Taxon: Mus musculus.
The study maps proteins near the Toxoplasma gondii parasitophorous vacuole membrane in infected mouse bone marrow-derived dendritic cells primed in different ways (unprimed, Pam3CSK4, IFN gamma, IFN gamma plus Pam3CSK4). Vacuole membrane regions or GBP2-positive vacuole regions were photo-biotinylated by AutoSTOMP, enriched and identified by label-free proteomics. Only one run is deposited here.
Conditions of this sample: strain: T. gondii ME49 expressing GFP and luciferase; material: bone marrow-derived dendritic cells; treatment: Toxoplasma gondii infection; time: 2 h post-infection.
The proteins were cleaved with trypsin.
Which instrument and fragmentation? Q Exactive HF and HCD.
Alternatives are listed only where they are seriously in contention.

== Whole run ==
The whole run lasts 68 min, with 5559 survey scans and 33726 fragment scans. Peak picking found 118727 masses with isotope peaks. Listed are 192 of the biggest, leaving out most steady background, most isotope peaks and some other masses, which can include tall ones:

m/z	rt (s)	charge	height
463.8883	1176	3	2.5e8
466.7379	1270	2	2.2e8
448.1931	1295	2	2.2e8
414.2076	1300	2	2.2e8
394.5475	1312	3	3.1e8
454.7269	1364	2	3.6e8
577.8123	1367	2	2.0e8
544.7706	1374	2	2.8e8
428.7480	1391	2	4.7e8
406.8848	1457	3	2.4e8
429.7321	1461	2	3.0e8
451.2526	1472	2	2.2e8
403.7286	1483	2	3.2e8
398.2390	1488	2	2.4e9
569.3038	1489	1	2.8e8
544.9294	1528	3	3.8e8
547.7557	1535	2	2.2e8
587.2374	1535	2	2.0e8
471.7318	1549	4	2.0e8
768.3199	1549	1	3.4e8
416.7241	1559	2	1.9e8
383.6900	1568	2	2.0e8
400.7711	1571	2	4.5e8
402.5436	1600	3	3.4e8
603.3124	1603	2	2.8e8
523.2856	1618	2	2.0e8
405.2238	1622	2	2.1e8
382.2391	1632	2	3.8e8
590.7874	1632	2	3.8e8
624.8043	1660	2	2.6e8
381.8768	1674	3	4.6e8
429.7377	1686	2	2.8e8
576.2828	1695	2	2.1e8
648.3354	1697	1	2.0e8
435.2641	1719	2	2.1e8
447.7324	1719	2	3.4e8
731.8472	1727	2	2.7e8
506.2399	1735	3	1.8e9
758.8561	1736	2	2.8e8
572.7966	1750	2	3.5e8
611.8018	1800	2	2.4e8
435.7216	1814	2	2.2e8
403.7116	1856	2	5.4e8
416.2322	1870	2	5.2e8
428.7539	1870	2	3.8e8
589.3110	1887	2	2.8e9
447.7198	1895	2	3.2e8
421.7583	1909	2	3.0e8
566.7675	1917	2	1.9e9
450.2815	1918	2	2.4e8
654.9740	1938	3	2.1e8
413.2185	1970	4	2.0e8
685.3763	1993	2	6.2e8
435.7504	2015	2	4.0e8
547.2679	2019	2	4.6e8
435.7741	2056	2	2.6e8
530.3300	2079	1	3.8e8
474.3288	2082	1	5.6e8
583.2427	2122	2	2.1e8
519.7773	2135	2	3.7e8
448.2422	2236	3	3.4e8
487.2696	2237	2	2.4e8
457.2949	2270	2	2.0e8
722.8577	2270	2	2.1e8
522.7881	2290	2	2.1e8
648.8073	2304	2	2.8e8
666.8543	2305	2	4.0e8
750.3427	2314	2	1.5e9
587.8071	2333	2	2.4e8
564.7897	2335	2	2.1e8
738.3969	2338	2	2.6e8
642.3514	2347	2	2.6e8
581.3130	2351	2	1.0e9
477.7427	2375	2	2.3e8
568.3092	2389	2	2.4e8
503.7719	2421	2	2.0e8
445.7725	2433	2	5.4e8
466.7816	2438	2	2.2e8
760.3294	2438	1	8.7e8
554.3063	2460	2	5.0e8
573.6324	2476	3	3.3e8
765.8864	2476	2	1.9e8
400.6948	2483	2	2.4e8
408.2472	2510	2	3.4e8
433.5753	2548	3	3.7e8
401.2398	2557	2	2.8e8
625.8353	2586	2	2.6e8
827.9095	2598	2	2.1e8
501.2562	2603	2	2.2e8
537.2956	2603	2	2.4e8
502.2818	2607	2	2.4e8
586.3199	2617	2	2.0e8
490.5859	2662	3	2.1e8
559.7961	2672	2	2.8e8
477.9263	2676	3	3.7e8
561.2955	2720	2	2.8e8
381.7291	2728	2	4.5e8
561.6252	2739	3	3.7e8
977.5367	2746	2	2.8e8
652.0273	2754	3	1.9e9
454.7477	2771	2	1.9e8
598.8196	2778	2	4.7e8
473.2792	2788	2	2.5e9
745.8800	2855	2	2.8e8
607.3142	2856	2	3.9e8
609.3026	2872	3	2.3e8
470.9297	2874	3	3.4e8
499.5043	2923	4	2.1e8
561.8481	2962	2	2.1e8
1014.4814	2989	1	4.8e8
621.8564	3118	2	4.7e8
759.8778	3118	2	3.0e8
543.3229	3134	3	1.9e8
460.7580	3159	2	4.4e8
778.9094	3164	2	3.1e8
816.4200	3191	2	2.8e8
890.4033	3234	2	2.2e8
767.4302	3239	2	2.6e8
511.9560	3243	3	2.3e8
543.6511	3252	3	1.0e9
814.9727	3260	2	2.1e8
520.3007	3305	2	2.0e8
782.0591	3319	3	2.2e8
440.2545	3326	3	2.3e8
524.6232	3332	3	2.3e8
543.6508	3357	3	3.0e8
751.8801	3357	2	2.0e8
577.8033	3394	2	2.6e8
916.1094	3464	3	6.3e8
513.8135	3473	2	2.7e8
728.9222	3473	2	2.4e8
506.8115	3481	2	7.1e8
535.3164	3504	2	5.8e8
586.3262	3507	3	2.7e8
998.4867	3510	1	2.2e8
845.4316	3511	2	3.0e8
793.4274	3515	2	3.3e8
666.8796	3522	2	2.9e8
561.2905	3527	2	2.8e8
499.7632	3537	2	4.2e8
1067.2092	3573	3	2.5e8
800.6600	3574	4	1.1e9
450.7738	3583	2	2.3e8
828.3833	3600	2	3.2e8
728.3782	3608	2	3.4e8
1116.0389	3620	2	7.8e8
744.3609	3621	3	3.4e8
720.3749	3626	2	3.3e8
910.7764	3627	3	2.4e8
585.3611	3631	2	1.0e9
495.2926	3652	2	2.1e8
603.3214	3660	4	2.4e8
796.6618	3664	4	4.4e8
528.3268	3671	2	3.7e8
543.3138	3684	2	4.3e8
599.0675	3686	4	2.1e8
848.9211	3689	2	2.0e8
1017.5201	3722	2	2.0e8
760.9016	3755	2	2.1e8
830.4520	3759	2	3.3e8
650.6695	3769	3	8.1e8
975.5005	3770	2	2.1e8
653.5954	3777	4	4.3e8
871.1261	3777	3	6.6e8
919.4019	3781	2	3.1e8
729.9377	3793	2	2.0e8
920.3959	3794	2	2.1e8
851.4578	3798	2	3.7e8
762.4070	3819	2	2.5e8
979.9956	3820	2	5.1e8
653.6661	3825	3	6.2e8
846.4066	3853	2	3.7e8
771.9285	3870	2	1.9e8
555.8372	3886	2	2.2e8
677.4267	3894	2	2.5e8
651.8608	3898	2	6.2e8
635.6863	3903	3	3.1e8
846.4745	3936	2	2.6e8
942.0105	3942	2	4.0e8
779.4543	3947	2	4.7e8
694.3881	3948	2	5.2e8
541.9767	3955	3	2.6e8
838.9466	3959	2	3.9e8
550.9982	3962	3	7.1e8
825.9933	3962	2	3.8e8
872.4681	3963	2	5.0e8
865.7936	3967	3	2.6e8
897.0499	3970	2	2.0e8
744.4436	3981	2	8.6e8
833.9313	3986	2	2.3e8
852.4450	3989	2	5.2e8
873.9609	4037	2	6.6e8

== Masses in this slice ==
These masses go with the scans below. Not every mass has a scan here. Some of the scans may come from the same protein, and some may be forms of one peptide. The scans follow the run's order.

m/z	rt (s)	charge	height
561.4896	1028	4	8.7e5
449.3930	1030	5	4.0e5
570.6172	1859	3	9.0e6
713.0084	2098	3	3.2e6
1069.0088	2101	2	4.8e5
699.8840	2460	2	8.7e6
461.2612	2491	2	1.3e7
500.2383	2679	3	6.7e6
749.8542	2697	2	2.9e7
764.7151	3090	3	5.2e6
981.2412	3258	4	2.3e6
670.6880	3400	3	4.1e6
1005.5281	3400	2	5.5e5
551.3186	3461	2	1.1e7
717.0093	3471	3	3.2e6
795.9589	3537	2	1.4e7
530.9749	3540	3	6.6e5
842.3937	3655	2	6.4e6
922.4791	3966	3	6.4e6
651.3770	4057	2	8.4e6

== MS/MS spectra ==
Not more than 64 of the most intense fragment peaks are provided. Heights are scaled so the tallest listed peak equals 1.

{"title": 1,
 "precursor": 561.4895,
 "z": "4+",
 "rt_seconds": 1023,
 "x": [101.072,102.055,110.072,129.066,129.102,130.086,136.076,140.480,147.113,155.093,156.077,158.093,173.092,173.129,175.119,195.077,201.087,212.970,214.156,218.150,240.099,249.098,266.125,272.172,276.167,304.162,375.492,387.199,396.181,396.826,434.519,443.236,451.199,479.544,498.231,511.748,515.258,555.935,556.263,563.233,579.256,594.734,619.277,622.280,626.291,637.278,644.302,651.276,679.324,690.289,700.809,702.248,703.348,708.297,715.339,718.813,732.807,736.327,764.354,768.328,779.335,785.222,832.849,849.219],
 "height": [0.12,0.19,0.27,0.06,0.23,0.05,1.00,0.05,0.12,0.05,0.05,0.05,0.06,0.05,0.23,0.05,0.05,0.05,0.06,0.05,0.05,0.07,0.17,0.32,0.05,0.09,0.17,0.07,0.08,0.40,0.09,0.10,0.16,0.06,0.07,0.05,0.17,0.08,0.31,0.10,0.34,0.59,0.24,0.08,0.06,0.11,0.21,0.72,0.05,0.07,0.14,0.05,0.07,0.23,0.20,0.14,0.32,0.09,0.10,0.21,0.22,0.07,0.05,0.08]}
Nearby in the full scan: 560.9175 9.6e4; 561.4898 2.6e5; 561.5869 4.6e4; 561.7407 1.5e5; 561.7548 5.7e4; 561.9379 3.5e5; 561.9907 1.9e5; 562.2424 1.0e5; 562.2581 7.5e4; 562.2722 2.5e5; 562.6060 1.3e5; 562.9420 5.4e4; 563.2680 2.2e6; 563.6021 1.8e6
Proposed peptides: {"HQHM[+15.9949]HDRDDLYAEQM[+15.9949]ER": 0.99}
Protein: FACT complex subunit SPT16 (Supt16h, Q920B9)
Fragment assignments:
- Q immonium, 101.072
- E immonium, 102.055
- H immonium, 110.072
- Y immonium, 136.076
- y1-NH3, 158.093
- int(AE-CO), 173.092
- y1, 175.119
- int(AE), 201.087
- b2-NH3, 249.098
- b2, 266.125
- y2, 304.162
- y3-CH4SO, 387.199
- b9 3+, 396.826
- b10 3+, 434.519
- y3, 451.199
- y4-CH4SO, 515.258
- y4, 579.256
- b9 2+, 594.734
- y5-CH4SO, 644.302
- b10 2+, 651.276
- y5, 708.297
- y6-CH4SO, 715.339
- b11 2+, 732.807
- b12 2+, 768.328
- y6, 779.335
- b13 2+, 832.849

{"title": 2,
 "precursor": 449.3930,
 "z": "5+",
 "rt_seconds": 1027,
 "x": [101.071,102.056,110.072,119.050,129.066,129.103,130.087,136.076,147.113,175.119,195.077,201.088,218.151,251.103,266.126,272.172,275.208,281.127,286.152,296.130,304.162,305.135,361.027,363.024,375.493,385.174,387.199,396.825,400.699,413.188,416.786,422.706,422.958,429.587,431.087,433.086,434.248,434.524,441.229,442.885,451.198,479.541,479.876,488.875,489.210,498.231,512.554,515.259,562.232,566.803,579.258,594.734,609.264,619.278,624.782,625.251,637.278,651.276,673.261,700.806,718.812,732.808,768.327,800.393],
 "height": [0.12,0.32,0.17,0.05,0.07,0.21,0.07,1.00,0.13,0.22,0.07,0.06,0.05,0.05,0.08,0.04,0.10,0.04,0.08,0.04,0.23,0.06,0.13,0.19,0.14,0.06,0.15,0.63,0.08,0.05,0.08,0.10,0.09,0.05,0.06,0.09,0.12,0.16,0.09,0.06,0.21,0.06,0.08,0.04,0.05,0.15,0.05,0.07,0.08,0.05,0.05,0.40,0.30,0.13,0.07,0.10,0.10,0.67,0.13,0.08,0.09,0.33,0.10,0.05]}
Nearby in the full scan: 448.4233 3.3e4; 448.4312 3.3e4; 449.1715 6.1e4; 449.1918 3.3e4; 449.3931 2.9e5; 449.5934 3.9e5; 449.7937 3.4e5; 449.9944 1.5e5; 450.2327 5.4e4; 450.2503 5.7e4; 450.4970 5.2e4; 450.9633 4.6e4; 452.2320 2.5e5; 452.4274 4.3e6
Same neutral mass as scan 1, at another charge and at about the same time. The peaks in common include that scan's b10 2+, b10 3+, b11 2+, b12 2+, y1, y2, y3 and y4.
Proposed peptides: {"HQHM[+15.9949]HDRDDLYAEQM[+15.9949]ER": 0.99}
Protein: FACT complex subunit SPT16 (Supt16h, Q920B9)
Fragment assignments:
- Q immonium, 101.071
- E immonium, 102.056
- H immonium, 110.072
- Y immonium, 136.076
- y1, 175.119
- int(AE), 201.088
- b2, 266.126
- y4-H2O 2+, 281.127
- y2-H2O, 286.152
- y2, 304.162
- b3-H2O, 385.174
- y3-CH4SO, 387.199
- b9 3+, 396.825
- b10 3+, 434.524
- y3, 451.198
- b11 3+, 488.875
- b11 3+ isotope, 489.210
- b12 3+, 512.554
- y4-CH4SO, 515.259
- y4-NH3, 562.232
- y4, 579.258
- b9 2+, 594.734
- b10 2+, 651.276
- b11 2+, 732.808
- b12 2+, 768.327

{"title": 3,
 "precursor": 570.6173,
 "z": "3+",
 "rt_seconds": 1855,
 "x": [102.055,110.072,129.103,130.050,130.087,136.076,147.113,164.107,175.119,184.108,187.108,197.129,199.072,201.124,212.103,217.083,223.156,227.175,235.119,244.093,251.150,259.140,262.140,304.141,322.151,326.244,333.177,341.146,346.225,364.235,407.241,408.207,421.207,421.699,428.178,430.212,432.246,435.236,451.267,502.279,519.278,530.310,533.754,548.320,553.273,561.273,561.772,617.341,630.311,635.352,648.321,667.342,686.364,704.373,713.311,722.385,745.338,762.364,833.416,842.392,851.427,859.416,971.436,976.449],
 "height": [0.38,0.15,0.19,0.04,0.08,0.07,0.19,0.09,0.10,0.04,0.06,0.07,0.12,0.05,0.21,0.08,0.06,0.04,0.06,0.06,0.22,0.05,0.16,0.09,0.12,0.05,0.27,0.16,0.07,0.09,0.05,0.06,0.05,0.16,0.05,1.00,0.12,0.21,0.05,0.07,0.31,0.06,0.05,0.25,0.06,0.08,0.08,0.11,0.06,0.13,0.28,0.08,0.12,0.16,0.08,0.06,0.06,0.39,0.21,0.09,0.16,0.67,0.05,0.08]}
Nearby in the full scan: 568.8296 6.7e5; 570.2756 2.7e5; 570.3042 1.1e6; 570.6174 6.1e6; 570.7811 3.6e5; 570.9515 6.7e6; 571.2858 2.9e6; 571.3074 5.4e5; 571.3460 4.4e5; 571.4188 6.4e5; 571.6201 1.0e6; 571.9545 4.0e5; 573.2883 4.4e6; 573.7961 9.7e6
Proposed peptides: {"SPHLLSSEPNESVADK": 0.99}
Protein: Interferon-gamma-inducible GTPase 10 (Gm12250, Q0GUM3)
Fragment assignments:
- E immonium, 102.055
- H immonium, 110.072
- y1-H2O, 129.103
- y1-NH3, 130.087
- y1, 147.113
- int(PN-CO), 184.108
- int(SV), 187.108
- int(SE-H2O), 199.072
- int(LS), 201.124
- int(PN), 212.103
- int(SE), 217.083
- int(HL-CO), 223.156
- int(LL), 227.175
- int(PH), 235.119
- int(NE), 244.093
- int(HL), 251.150
- y2, 262.140
- b3-H2O, 304.141
- b3, 322.151
- y3, 333.177
- int(EPN), 341.146
- int(HLL), 364.235
- a4, 407.241
- y8-H2O 2+, 421.207
- y8-NH3 2+, 421.699
- int(SEPN), 428.178
- y8 2+, 430.212
- y4, 432.246
- b4, 435.236
- int(HLLS), 451.267
- y5, 519.278
- b5-H2O, 530.310
- b5, 548.320
- b6-H2O, 617.341
- y6-H2O, 630.311
- b6, 635.352
- y6, 648.321
- b7-H2O, 704.373
- b7, 722.385
- y7-NH3, 745.338
- y7, 762.364
- b8-H2O, 833.416
- y8-NH3, 842.392
- b8, 851.427
- y8, 859.416
- y9-NH3, 971.436

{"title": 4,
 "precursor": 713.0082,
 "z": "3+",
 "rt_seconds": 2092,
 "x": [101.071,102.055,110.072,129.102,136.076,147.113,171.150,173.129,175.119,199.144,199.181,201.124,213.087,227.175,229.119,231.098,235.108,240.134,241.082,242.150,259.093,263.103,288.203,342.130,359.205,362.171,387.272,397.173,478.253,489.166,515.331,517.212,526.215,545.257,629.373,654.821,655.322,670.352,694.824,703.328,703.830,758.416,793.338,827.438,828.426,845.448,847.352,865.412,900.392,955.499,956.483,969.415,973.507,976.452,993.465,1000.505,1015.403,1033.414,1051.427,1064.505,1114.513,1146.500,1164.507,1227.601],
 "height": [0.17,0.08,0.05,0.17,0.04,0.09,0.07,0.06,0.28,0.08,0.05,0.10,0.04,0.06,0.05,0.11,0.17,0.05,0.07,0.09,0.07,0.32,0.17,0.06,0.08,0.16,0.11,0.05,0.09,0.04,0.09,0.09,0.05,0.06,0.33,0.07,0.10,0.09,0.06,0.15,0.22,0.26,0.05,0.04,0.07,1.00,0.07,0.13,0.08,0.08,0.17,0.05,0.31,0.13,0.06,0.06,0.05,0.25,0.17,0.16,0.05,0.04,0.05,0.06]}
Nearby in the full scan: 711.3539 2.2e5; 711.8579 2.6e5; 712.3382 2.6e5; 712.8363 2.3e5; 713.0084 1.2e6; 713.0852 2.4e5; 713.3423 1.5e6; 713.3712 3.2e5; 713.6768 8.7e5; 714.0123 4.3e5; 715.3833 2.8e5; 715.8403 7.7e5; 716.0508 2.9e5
Proposed peptides: {"EETM[+15.9949]KTEADLQSENQVLR": 0.99}
Protein: [F-actin]-monooxygenase MICAL1 (Mical1, Q8VDP3)
Fragment assignments:
- Q immonium, 101.071
- a1, 102.055
- y1, 175.119
- int(DL-CO), 201.124
- int(DL), 229.119
- a2, 231.098
- b2-H2O, 241.082
- int(LQ), 242.150
- b2, 259.093
- y2, 288.203
- b3-H2O, 342.130
- y3, 387.272
- y8-H2O 2+, 478.253
- b4-H2O, 489.166
- y4, 515.331
- b9-H2O 2+, 517.212
- b9 2+, 526.215
- y5, 629.373
- y6, 758.416
- y7-H2O, 827.438
- y7-NH3, 828.426
- y7, 845.448
- b7-H2O, 847.352
- y8-H2O, 955.499
- y8-NH3, 956.483
- y8, 973.507
- b9-H2O, 1033.414
- b9, 1051.427
- b10-H2O, 1146.500
- b10, 1164.507

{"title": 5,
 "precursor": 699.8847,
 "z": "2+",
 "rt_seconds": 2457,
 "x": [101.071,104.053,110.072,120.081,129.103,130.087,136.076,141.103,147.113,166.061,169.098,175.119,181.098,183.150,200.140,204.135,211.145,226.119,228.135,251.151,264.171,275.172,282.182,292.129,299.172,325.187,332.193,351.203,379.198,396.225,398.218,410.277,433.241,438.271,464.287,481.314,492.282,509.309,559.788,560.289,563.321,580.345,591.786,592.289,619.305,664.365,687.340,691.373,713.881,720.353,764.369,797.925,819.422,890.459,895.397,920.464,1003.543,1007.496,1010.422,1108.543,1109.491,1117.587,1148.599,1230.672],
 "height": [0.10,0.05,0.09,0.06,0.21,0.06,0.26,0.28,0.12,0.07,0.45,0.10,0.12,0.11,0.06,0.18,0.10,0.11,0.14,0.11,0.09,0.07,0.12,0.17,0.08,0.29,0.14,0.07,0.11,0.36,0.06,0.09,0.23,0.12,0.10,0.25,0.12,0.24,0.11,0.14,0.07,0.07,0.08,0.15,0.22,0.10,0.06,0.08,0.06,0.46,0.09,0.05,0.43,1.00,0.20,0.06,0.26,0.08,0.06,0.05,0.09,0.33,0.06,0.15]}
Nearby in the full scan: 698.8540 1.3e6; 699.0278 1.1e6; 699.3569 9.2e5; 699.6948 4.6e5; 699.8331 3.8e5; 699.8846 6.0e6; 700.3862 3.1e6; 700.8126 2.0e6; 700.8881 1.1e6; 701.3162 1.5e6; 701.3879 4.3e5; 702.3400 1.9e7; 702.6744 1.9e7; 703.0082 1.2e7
Proposed peptides: {"APLNIAVTGETGAGK": 0.99}
Protein: Interferon-gamma-inducible GTPase 10 (Gm12250, Q0GUM3)
Fragment assignments:
- y1-H2O, 129.103
- y1-NH3, 130.087
- a2, 141.103
- y1, 147.113
- b2, 169.098
- int(PL-CO), 183.150
- int(LN-CO), 200.140
- y2, 204.135
- int(PL), 211.145
- int(LN), 228.135
- b3-H2O, 264.171
- y3, 275.172
- b3, 282.182
- int(NIA), 299.172
- int(PLN), 325.187
- y4, 332.193
- b4-NH3, 379.198
- b4, 396.225
- y5, 433.241
- int(PLNI), 438.271
- a5, 481.314
- b5-NH3, 492.282
- b5, 509.309
- b6-NH3, 563.321
- b6, 580.345
- y7, 619.305
- y14 2+, 664.365
- precursor-NH3 2+, 691.373
- y8, 720.353
- y9, 819.422
- y10, 890.459
- y11, 1003.543
- y12, 1117.587
- y13, 1230.672

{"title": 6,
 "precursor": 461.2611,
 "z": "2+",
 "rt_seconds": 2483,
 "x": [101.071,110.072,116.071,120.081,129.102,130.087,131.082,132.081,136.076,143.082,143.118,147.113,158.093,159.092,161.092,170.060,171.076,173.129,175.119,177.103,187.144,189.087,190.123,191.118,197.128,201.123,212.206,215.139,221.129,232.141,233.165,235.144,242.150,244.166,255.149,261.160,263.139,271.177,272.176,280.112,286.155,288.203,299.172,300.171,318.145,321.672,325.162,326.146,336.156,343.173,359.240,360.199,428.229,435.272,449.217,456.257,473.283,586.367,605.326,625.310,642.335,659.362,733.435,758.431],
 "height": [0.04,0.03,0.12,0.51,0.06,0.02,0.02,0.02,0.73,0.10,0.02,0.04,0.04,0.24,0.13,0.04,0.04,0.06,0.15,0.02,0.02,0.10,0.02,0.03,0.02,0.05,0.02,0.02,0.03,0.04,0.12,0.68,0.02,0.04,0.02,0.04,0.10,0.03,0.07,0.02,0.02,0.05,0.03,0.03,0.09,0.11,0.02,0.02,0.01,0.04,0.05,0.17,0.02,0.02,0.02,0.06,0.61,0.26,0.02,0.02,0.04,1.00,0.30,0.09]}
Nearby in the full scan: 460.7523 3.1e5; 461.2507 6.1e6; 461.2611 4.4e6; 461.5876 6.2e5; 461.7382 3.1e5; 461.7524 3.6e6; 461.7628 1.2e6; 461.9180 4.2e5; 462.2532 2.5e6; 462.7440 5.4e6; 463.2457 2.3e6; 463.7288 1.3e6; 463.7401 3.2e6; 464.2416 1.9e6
Proposed peptides: {"STFINALR": 0.99}
Protein: Interferon-gamma-inducible GTPase 10 (Gm12250, Q0GUM3)
Fragment assignments:
- F immonium, 120.081
- y1-NH3, 158.093
- a2, 161.092
- b2-H2O, 171.076
- y1, 175.119
- b2, 189.087
- y2-NH3, 271.177
- y2, 288.203
- int(INA), 299.172
- b3-H2O, 318.145
- b3, 336.156
- y3, 359.240
- y4-NH3, 456.257
- y4, 473.283
- y5, 586.367
- y6, 733.435
Apparently also in the isolation window: YVWLQGR (2+), giving y2 232.141, b2 263.139, y3 360.199, b3 449.217, y5 659.362, y6 758.431

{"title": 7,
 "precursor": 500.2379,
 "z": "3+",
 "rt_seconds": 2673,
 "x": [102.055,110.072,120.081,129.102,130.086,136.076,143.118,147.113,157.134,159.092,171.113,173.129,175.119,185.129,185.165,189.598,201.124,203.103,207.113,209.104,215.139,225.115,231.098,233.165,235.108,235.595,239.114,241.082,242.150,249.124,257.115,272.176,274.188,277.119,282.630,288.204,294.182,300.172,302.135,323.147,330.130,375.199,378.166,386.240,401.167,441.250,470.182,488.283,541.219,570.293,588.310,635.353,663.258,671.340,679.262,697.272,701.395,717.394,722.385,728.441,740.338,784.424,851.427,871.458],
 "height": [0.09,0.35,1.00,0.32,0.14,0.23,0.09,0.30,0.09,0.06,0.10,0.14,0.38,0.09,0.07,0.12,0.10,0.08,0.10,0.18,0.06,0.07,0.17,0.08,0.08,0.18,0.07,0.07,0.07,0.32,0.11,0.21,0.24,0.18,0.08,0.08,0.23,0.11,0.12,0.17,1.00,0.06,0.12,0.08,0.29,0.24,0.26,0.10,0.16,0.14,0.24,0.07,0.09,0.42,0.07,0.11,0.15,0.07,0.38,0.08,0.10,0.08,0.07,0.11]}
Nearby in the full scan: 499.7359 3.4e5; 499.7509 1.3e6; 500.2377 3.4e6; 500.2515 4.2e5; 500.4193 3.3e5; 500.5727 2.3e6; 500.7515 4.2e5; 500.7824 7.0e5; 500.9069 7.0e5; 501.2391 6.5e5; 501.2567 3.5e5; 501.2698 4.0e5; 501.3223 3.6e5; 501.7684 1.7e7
Proposed peptides: {"AHNM[+15.9949]ASSLTEFFK": 0.99}
Protein: Interferon-gamma-inducible GTPase 10 (Gm12250, Q0GUM3)
Fragment assignments:
- E immonium, 102.055
- H immonium, 110.072
- F immonium, 120.081
- y1-H2O, 129.102
- y1-NH3, 130.086
- y1, 147.113
- b2, 209.104
- b4 2+, 235.595
- y2, 294.182
- b3, 323.147
- int(TEF), 378.166
- y3, 441.250
- b4, 470.182
- b5, 541.219
- y4, 570.293
- y5, 671.340
- b7-H2O, 697.272
- y6, 784.424
- y7, 871.458

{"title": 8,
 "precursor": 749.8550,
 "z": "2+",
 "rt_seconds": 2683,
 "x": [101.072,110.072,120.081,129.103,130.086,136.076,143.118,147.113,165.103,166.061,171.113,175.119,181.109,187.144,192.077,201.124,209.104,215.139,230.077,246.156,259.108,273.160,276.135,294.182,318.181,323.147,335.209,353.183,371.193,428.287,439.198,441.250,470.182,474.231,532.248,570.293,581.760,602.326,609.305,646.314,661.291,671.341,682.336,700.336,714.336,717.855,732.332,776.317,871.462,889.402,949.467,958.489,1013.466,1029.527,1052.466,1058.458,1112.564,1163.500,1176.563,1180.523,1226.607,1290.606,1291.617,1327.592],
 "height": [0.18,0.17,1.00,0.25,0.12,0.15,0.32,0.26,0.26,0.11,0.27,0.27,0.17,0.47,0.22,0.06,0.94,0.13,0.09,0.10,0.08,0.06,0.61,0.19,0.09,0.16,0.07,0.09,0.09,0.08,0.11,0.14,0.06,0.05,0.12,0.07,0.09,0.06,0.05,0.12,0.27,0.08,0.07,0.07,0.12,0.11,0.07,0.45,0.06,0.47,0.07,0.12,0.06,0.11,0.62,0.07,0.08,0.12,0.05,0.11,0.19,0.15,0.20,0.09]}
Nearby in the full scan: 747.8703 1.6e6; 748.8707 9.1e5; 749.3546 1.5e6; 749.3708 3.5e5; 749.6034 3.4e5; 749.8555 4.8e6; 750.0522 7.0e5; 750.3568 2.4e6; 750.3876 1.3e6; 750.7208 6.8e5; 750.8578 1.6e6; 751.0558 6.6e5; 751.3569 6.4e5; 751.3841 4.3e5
The same neutral mass as scan 7, in a different charge state and at about the same time. Shared peaks include that scan's b3, b4, y1, y2, y3, y4, y5 and y7.
Proposed peptides: {"AHNM[+15.9949]ASSLTEFFK": 0.99}
Protein: Interferon-gamma-inducible GTPase 10 (Gm12250, Q0GUM3)
Fragment assignments:
- H immonium, 110.072
- F immonium, 120.081
- y1-H2O, 129.103
- y1-NH3, 130.086
- y1, 147.113
- a2, 181.109
- b2, 209.104
- y2, 294.182
- b3, 323.147
- y3, 441.250
- b4, 470.182
- y4, 570.293
- y5, 671.341
- y12-CH4SO 2+, 682.336
- y12 2+, 714.336
- precursor-CH4SO 2+, 717.855
- y7, 871.462
- y8, 958.489
- y9, 1029.527
- b10, 1058.458
- y10-CH4SO, 1112.564
- y10, 1176.563
- y11-CH4SO, 1226.607
- y11, 1290.606
- y11 isotope, 1291.617
Apparently also in the isolation window: AVFQYIDENQDR (2+), giving b2 171.113, y1 175.119, b3 318.181, y4 532.248, b5 609.305, y5 661.291, y6 776.317, y7 889.402, y8 1052.466, y9 1180.523, y10 1327.592

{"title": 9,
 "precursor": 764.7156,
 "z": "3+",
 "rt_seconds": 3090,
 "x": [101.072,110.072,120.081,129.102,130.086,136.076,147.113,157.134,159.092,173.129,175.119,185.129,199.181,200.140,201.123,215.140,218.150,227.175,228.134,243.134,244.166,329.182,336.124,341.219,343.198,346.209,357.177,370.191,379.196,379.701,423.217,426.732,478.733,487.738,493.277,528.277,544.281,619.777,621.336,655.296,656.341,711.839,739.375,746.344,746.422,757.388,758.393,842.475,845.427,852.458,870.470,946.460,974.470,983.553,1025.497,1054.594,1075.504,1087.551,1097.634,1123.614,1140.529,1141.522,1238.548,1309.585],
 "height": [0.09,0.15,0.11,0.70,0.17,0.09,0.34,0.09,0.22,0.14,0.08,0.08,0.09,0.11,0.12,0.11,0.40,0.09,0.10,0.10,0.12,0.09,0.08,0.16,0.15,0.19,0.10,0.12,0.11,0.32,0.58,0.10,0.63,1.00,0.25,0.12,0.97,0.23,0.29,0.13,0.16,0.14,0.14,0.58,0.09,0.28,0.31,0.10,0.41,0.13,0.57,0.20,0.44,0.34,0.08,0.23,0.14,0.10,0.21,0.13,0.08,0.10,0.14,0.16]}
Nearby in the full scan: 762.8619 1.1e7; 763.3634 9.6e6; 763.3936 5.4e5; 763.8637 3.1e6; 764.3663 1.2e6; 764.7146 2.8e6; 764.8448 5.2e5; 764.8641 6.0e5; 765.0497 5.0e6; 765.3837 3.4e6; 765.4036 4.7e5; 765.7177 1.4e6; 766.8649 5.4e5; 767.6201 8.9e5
Proposed peptides: {"KVDGQQTIIAC[+47.9847]IESHQFQAK": 0.90}
Protein: F-actin-capping protein subunit alpha-2 (Capza2, P47754)
Fragment assignments:
- Q immonium, 101.072
- H immonium, 110.072
- F immonium, 120.081
- y1-H2O, 129.102
- y1-NH3, 130.086
- y1, 147.113
- int(IA-CO), 157.134
- int(IA), 185.129
- int(II-CO), 199.181
- y2-H2O, 200.140
- y2-NH3, 201.123
- int(TI), 215.140
- y2, 218.150
- int(II), 227.175
- int(IE), 243.134
- y3-NH3, 329.182
- int(IAC[+47.9847]), 336.124
- b3, 343.198
- y3, 346.209
- b7-H2O 2+, 370.191
- b7 2+, 379.196
- y6 2+, 379.701
- y7 2+, 423.217
- b8-H2O 2+, 426.732
- y8-H2O 2+, 478.733
- y8 2+, 487.738
- y4, 493.277
- b5, 528.277
- y9 2+, 544.281
- y10 2+, 619.777
- y5, 621.336
- y11 2+, 655.296
- b6, 656.341
- y12 2+, 711.839
- b7-H2O, 739.375
- b7, 757.388
- y6, 758.393
- a8, 842.475
- y7, 845.427
- b8-H2O, 852.458
- b8, 870.470
- y8, 974.470
- b9, 983.553
- b10, 1054.594
- y9, 1087.551
- y10, 1238.548
- y11, 1309.585

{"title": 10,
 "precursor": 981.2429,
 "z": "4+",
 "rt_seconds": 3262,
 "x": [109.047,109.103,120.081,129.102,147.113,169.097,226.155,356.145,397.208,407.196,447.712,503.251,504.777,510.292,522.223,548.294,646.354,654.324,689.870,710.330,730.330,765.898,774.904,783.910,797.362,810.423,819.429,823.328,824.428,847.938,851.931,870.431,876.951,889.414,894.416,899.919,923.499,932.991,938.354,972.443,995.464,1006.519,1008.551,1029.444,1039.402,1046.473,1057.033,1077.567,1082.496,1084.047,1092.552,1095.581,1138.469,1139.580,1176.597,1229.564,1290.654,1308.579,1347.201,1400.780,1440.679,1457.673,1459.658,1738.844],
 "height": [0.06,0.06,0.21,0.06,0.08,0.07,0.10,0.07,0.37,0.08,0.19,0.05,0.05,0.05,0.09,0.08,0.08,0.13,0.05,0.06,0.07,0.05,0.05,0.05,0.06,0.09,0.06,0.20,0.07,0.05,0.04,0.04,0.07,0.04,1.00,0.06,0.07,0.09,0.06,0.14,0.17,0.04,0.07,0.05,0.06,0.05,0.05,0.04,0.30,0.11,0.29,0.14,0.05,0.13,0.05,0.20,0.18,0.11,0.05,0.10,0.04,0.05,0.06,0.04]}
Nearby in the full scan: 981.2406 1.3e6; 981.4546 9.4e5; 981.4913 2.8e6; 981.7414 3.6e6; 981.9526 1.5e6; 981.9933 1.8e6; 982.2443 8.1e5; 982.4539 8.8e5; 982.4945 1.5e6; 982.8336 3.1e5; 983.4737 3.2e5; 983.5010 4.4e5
Proposed peptides: {"KPHTSLTTAASPVSTSAGGIM[+15.9949]TAPAIDIFSTPSSSNSTSK": 0.99}
Protein: Phosphatidylinositol-binding clathrin assembly protein (Picalm, Q7M6Y3)
Fragment assignments:
- F immonium, 120.081
- y1-H2O, 129.102
- y1, 147.113
- int(AP), 169.097
- b2, 226.155
- int(PAID), 397.208
- y9 2+, 447.712
- b10 2+, 504.777
- int(PAIDI), 510.292
- b11 2+, 548.294
- b13 2+, 646.354
- b14 2+, 689.870
- y7, 710.330
- b16-H2O 2+, 774.904
- b16 2+, 783.910
- y8, 797.362
- b17-H2O 2+, 810.423
- b17 2+, 819.429
- b18 2+, 847.938
- y9, 894.416
- b20 2+, 932.991
- y10, 995.464
- b21 2+, 1006.519
- b10, 1008.551
- b22 2+, 1057.033
- b11-H2O, 1077.567
- y11, 1082.496
- b23-NH3 2+, 1084.047
- b23 2+, 1092.552
- b11, 1095.581
- b25 2+, 1176.597
- y12, 1229.564
- b27 2+, 1290.654
- b28 2+, 1347.201
- y14, 1457.673
- y17, 1738.844

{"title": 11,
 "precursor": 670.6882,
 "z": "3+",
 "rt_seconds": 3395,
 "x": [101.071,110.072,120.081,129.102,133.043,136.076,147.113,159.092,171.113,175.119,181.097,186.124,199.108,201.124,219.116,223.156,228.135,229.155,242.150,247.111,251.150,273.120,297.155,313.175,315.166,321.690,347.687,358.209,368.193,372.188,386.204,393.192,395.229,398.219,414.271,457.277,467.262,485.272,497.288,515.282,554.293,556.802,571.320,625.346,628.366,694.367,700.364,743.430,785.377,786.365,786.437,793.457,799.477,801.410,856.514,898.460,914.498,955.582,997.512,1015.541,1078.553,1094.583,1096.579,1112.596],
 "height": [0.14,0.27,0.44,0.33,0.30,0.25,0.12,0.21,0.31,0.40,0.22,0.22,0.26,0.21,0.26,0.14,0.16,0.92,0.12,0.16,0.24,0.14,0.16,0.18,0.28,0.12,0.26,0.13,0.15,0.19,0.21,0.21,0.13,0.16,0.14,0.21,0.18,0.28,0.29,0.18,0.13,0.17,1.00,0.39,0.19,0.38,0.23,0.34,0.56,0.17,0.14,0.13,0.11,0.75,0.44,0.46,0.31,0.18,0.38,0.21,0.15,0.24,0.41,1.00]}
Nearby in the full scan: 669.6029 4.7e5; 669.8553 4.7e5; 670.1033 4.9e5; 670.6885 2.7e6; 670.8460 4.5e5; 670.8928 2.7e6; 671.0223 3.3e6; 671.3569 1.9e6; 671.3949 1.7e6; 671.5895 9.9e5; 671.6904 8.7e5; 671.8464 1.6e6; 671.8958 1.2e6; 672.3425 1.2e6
Proposed peptides: {"HIFVQC[+57.0215]LPTITEPAIDR": 0.99}
Protein: Interferon-gamma-inducible GTPase 10 (Gm12250, Q0GUM3)
Fragment assignments:
- Q immonium, 101.071
- H immonium, 110.072
- F immonium, 120.081
- C(cam) immonium, 133.043
- y1, 175.119
- int(PT-H2O), 181.097
- int(PT), 199.108
- a2, 223.156
- b2, 251.150
- y2-NH3, 273.120
- b5 2+, 313.175
- y3-NH3, 386.204
- b6 2+, 393.192
- b3, 398.219
- b4, 497.288
- y5-NH3, 554.293
- y10 2+, 556.802
- y5, 571.320
- b5, 625.346
- y6, 700.364
- b6, 785.377
- y7, 801.410
- b7, 898.460
- y8, 914.498
- y9, 1015.541
- b9-H2O, 1078.553
- y10-H2O, 1094.583
- y10, 1112.596
Apparently also in the isolation window: LGGSAVISLEGKPL (2+), giving b2 171.113, b3 228.135, y2 229.155, b4 315.166, y4 414.271, b6 485.272, y7 743.430, y8 856.514, y9 955.582

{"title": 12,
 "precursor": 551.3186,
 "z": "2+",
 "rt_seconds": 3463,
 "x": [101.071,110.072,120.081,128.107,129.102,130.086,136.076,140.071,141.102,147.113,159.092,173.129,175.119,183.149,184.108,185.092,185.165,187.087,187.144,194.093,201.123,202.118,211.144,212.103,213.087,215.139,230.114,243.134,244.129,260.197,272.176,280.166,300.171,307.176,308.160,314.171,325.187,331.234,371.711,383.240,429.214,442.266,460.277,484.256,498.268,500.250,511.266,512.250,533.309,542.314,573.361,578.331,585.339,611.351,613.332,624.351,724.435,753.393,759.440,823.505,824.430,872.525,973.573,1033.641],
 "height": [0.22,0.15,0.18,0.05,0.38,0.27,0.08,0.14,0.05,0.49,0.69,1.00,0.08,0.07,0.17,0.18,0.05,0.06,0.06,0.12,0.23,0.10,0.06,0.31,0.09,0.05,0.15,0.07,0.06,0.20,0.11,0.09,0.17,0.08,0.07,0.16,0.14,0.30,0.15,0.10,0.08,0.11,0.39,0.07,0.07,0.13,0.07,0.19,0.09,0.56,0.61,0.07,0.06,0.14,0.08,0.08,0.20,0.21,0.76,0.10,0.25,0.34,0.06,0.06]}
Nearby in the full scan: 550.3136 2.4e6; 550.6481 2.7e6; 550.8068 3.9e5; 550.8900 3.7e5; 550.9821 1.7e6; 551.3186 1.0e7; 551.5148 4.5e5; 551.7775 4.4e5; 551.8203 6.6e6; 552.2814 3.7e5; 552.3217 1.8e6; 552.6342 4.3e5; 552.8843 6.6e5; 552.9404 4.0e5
Proposed peptides: {"QTIWLEALK": 0.99}
Protein: Interferon-gamma-inducible GTPase 10 (Gm12250, Q0GUM3)
Fragment assignments:
- a1, 101.071
- y1-H2O, 129.102
- y1-NH3, 130.086
- y1, 147.113
- W immonium, 159.092
- int(TI-CO), 187.144
- a2, 202.118
- b2-H2O, 212.103
- b2-NH3, 213.087
- int(TI), 215.139
- b2, 230.114
- int(LE), 243.134
- y2, 260.197
- int(IW-CO), 272.176
- int(IW), 300.171
- int(LEA), 314.171
- b3-H2O, 325.187
- y3, 331.234
- y6-NH3 2+, 371.711
- int(WLE), 429.214
- y4-H2O, 442.266
- y4, 460.277
- int(WLEA), 500.250
- b4-H2O, 511.266
- b4-NH3, 512.250
- precursor-H2O 2+, 542.314
- y5, 573.361
- b5-H2O, 624.351
- b6-H2O, 753.393
- y6, 759.440
- b7-H2O, 824.430
- y7, 872.525
- y8, 973.573

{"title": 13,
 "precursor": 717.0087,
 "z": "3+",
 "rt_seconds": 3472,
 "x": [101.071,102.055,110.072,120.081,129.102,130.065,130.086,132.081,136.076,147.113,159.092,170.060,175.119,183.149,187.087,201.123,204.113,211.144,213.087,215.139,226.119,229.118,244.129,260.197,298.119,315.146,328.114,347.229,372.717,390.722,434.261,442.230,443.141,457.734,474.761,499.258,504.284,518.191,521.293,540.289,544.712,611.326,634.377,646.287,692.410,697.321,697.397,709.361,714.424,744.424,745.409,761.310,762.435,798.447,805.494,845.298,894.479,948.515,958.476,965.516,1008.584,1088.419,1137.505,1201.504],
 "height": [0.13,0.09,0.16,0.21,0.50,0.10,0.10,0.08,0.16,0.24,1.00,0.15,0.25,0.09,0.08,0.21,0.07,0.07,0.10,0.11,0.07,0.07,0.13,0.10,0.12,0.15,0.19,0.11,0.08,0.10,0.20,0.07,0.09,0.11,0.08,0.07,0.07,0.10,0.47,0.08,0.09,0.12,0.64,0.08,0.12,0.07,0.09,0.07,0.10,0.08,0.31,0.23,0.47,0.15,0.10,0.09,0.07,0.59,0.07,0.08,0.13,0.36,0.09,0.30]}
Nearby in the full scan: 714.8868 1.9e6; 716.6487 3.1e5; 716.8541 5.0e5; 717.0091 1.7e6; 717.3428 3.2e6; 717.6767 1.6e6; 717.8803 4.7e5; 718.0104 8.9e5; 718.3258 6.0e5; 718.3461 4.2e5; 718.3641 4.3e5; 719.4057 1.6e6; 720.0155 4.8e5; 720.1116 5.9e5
Proposed peptides: {"KDPTGM[+15.9949]DPDDIWQLSSSLK": 0.99}
Protein: Signal peptidase complex subunit 2 (Spcs2, Q9CYN2)
Fragment assignments:
- Q immonium, 101.071
- y1-H2O, 129.102
- y1-NH3, 130.086
- y1, 147.113
- W immonium, 159.092
- int(LS), 201.123
- int(DP), 213.087
- b2-H2O, 226.119
- int(DI), 229.118
- b2, 244.129
- y2, 260.197
- int(WQ), 315.146
- int(DPD), 328.114
- y3, 347.229
- y7-H2O 2+, 372.717
- y4, 434.261
- b4, 442.230
- int(DPDD), 443.141
- y8 2+, 474.761
- int(PTGM[+15.9949]D), 518.191
- y5, 521.293
- b10 2+, 544.712
- y6, 634.377
- b6, 646.287
- y7-H2O, 744.424
- y7-NH3, 745.409
- b7, 761.310
- y7, 762.435
- y8, 948.515
- b10, 1088.419
- b11-CH4SO, 1137.505
- b11, 1201.504

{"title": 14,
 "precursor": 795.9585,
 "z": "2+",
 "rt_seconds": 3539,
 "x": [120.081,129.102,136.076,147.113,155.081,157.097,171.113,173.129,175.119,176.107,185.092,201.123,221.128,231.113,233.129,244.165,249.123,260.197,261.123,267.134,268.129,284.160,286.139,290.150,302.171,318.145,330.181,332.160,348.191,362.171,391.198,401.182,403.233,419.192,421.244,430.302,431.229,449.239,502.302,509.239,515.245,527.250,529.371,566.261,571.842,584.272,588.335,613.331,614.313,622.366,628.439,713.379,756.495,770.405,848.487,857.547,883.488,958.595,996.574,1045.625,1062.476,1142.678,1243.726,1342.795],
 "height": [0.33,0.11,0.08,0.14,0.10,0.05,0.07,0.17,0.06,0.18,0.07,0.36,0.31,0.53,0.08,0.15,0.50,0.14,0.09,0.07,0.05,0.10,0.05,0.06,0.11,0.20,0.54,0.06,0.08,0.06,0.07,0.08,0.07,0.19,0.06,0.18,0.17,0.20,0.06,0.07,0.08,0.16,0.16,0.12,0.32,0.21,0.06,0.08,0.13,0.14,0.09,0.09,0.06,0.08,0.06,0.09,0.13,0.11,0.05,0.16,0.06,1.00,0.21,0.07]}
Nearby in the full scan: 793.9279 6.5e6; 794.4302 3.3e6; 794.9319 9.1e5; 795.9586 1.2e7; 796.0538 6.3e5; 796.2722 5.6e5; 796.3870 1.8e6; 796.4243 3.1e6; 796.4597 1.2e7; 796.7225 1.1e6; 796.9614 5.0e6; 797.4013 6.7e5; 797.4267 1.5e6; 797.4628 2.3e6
Proposed peptides: {"FTVTPSTTQVVGILK": 0.99}
Protein: F-actin-capping protein subunit alpha-2 (Capza2, P47754)
Fragment assignments:
- F immonium, 120.081
- y1-H2O, 129.102
- y1, 147.113
- int(VG), 157.097
- int(GI), 171.113
- int(TV-CO), 173.129
- int(PS), 185.092
- int(TV), 201.123
- a2, 221.128
- b2-H2O, 231.113
- b2, 249.123
- y2, 260.197
- int(TPS-H2O), 268.129
- int(TVT-H2O), 284.160
- int(TPS), 286.139
- int(TVT), 302.171
- b3-H2O, 330.181
- b3, 348.191
- a4, 421.244
- y4, 430.302
- b4-H2O, 431.229
- b4, 449.239
- int(PSTTQ), 515.245
- y5, 529.371
- y11 2+, 571.842
- int(PSTTQV), 614.313
- y12 2+, 622.366
- y6, 628.439
- y7, 756.495
- y8, 857.547
- y9, 958.595
- y10, 1045.625
- y11, 1142.678
- y12, 1243.726
- y13, 1342.795

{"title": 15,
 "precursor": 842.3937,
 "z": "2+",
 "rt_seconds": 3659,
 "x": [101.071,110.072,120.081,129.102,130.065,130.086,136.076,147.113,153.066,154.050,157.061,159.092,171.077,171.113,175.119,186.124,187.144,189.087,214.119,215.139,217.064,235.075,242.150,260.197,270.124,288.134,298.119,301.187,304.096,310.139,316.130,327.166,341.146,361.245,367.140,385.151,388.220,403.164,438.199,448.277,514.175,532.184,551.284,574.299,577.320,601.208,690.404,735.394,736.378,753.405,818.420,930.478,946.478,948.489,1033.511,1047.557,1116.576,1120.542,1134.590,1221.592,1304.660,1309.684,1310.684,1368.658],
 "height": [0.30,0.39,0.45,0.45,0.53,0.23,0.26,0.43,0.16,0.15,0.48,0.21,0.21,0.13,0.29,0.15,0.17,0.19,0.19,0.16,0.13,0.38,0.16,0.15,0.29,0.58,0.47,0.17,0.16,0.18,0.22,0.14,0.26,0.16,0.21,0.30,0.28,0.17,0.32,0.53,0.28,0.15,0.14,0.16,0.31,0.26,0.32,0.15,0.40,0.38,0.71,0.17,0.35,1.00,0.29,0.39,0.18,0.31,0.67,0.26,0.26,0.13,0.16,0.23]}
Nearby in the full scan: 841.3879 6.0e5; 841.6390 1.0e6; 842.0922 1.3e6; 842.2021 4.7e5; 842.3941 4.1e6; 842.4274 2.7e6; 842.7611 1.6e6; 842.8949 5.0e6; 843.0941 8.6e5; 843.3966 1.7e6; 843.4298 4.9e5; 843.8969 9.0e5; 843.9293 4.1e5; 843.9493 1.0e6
Proposed peptides: {"EWSM[+15.9949]SVEELESTIK": 0.99}
Protein: Interferon-gamma-inducible GTPase 10 (Gm12250, Q0GUM3)
Fragment assignments:
- y1-H2O, 129.102
- y1-NH3, 130.086
- y1, 147.113
- W immonium, 159.092
- y2, 260.197
- a2, 288.134
- b2-H2O, 298.119
- b2, 316.130
- y3, 361.245
- b3-H2O, 385.151
- b3, 403.164
- y4, 448.277
- b4-H2O, 532.184
- y5, 577.320
- y6, 690.404
- y8-H2O, 930.478
- y8, 948.489
- y9, 1047.557
- y10-H2O, 1116.576
- y10, 1134.590
- y12-CH4SO, 1304.660
- y12, 1368.658
Apparently also in the isolation window: QLLHNFPPDQLTSSGAPFWSGPK (3+), giving b2 242.150, y3 301.187, y4 388.220, y5 574.299, b6 753.405, y7 818.420, y9 946.478, y10 1033.511, y11 1120.542, y12 1221.592

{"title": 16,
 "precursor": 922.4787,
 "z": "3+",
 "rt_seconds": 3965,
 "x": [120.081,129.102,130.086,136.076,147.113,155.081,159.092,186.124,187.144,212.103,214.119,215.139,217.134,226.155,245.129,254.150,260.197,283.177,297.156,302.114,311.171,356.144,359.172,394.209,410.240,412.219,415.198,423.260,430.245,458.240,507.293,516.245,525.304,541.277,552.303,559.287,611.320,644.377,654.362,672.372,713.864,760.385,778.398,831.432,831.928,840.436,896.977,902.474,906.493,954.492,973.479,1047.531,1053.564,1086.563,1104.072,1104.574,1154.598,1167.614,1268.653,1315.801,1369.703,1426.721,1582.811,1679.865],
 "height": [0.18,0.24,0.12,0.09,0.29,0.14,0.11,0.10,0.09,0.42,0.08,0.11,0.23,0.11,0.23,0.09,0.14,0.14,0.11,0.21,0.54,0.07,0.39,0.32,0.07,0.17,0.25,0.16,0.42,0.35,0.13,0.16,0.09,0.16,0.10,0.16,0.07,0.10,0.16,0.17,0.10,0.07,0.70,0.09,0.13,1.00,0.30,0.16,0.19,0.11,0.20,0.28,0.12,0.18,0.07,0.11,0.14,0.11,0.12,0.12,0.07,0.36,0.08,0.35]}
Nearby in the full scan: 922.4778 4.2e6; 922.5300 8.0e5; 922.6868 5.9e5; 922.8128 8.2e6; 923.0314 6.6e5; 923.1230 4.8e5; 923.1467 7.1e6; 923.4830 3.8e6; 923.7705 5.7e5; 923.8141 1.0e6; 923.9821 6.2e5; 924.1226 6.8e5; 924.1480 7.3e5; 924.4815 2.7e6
Proposed peptides: {"FPNVTIWDLPGVGTTNFKPEEYLK": 0.99}
Protein: Interferon-gamma-inducible GTPase 10 (Gm12250, Q0GUM3)
Fragment assignments:
- F immonium, 120.081
- y1-H2O, 129.102
- y1-NH3, 130.086
- Y immonium, 136.076
- y1, 147.113
- int(PG), 155.081
- W immonium, 159.092
- int(NV-CO), 186.124
- int(TI-CO), 187.144
- int(PN), 212.103
- int(NV), 214.119
- int(TI), 215.139
- a2, 217.134
- int(KP), 226.155
- b2, 245.129
- int(PGV), 254.150
- y2, 260.197
- int(WD), 302.114
- int(PNV), 311.171
- int(PEE), 356.144
- b3, 359.172
- int(PNVT), 412.219
- int(IWD), 415.198
- y3, 423.260
- a4, 430.245
- b4, 458.240
- int(TIWD), 516.245
- int(PNVTI), 525.304
- b5-H2O, 541.277
- y4, 552.303
- b5, 559.287
- a6, 644.377
- b6-H2O, 654.362
- b6, 672.372
- y12 2+, 713.864
- y6-H2O, 760.385
- y6, 778.398
- y15-H2O 2+, 831.432
- y15-NH3 2+, 831.928
- y15 2+, 840.436
- y16 2+, 896.977
- y7, 906.493
- y17 2+, 954.492
- b8, 973.479
- y18 2+, 1047.531
- y8, 1053.564
- b9, 1086.563
- y19 2+, 1104.072
- y19 2+ isotope, 1104.574
- y20 2+, 1154.598
- y9, 1167.614
- y10, 1268.653
- y11, 1369.703
- y12, 1426.721
- y14, 1582.811
- y15, 1679.865

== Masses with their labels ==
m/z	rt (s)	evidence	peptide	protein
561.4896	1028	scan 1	HQHM[+15.9949]HDRDDLYAEQM[+15.9949]ER	Supt16h
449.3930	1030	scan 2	HQHM[+15.9949]HDRDDLYAEQM[+15.9949]ER	Supt16h
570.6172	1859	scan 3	SPHLLSSEPNESVADK	Gm12250
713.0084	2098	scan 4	EETM[+15.9949]KTEADLQSENQVLR	Mical1
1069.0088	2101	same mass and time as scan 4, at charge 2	EETM[+15.9949]KTEADLQSENQVLR	Mical1
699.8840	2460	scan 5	APLNIAVTGETGAGK	Gm12250
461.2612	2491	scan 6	STFINALR	Gm12250
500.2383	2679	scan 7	AHNM[+15.9949]ASSLTEFFK	Gm12250
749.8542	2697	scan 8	AHNM[+15.9949]ASSLTEFFK	Gm12250
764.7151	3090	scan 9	KVDGQQTIIAC[+47.9847]IESHQFQAK	Capza2
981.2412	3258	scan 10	KPHTSLTTAASPVSTSAGGIM[+15.9949]TAPAIDIFSTPSSSNSTSK	Picalm
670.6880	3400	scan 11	HIFVQC[+57.0215]LPTITEPAIDR	Gm12250
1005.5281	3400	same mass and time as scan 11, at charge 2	HIFVQC[+57.0215]LPTITEPAIDR	Gm12250
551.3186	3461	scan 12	QTIWLEALK	Gm12250
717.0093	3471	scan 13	KDPTGM[+15.9949]DPDDIWQLSSSLK	Spcs2
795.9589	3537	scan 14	FTVTPSTTQVVGILK	Capza2
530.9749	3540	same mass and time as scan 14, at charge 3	FTVTPSTTQVVGILK	Capza2
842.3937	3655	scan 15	EWSM[+15.9949]SVEELESTIK	Gm12250
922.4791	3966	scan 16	FPNVTIWDLPGVGTTNFKPEEYLK	Gm12250
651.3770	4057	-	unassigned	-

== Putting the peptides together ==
- Scans 3, 5, 6, 7, 8, 11, 12, 15 and 16: 8 peptides of Interferon-gamma-inducible GTPase 10 (Gm12250, Q0GUM3). These scans cover residues 12-24, 67-89, 118-141, 256-272, 279-287 and 331-360 of its 417 residues.
- Scans 9 and 14: 2 peptides of F-actin-capping protein subunit alpha-2 (Capza2, P47754). These scans cover residues 147-166 and 179-193 of its 286 residues.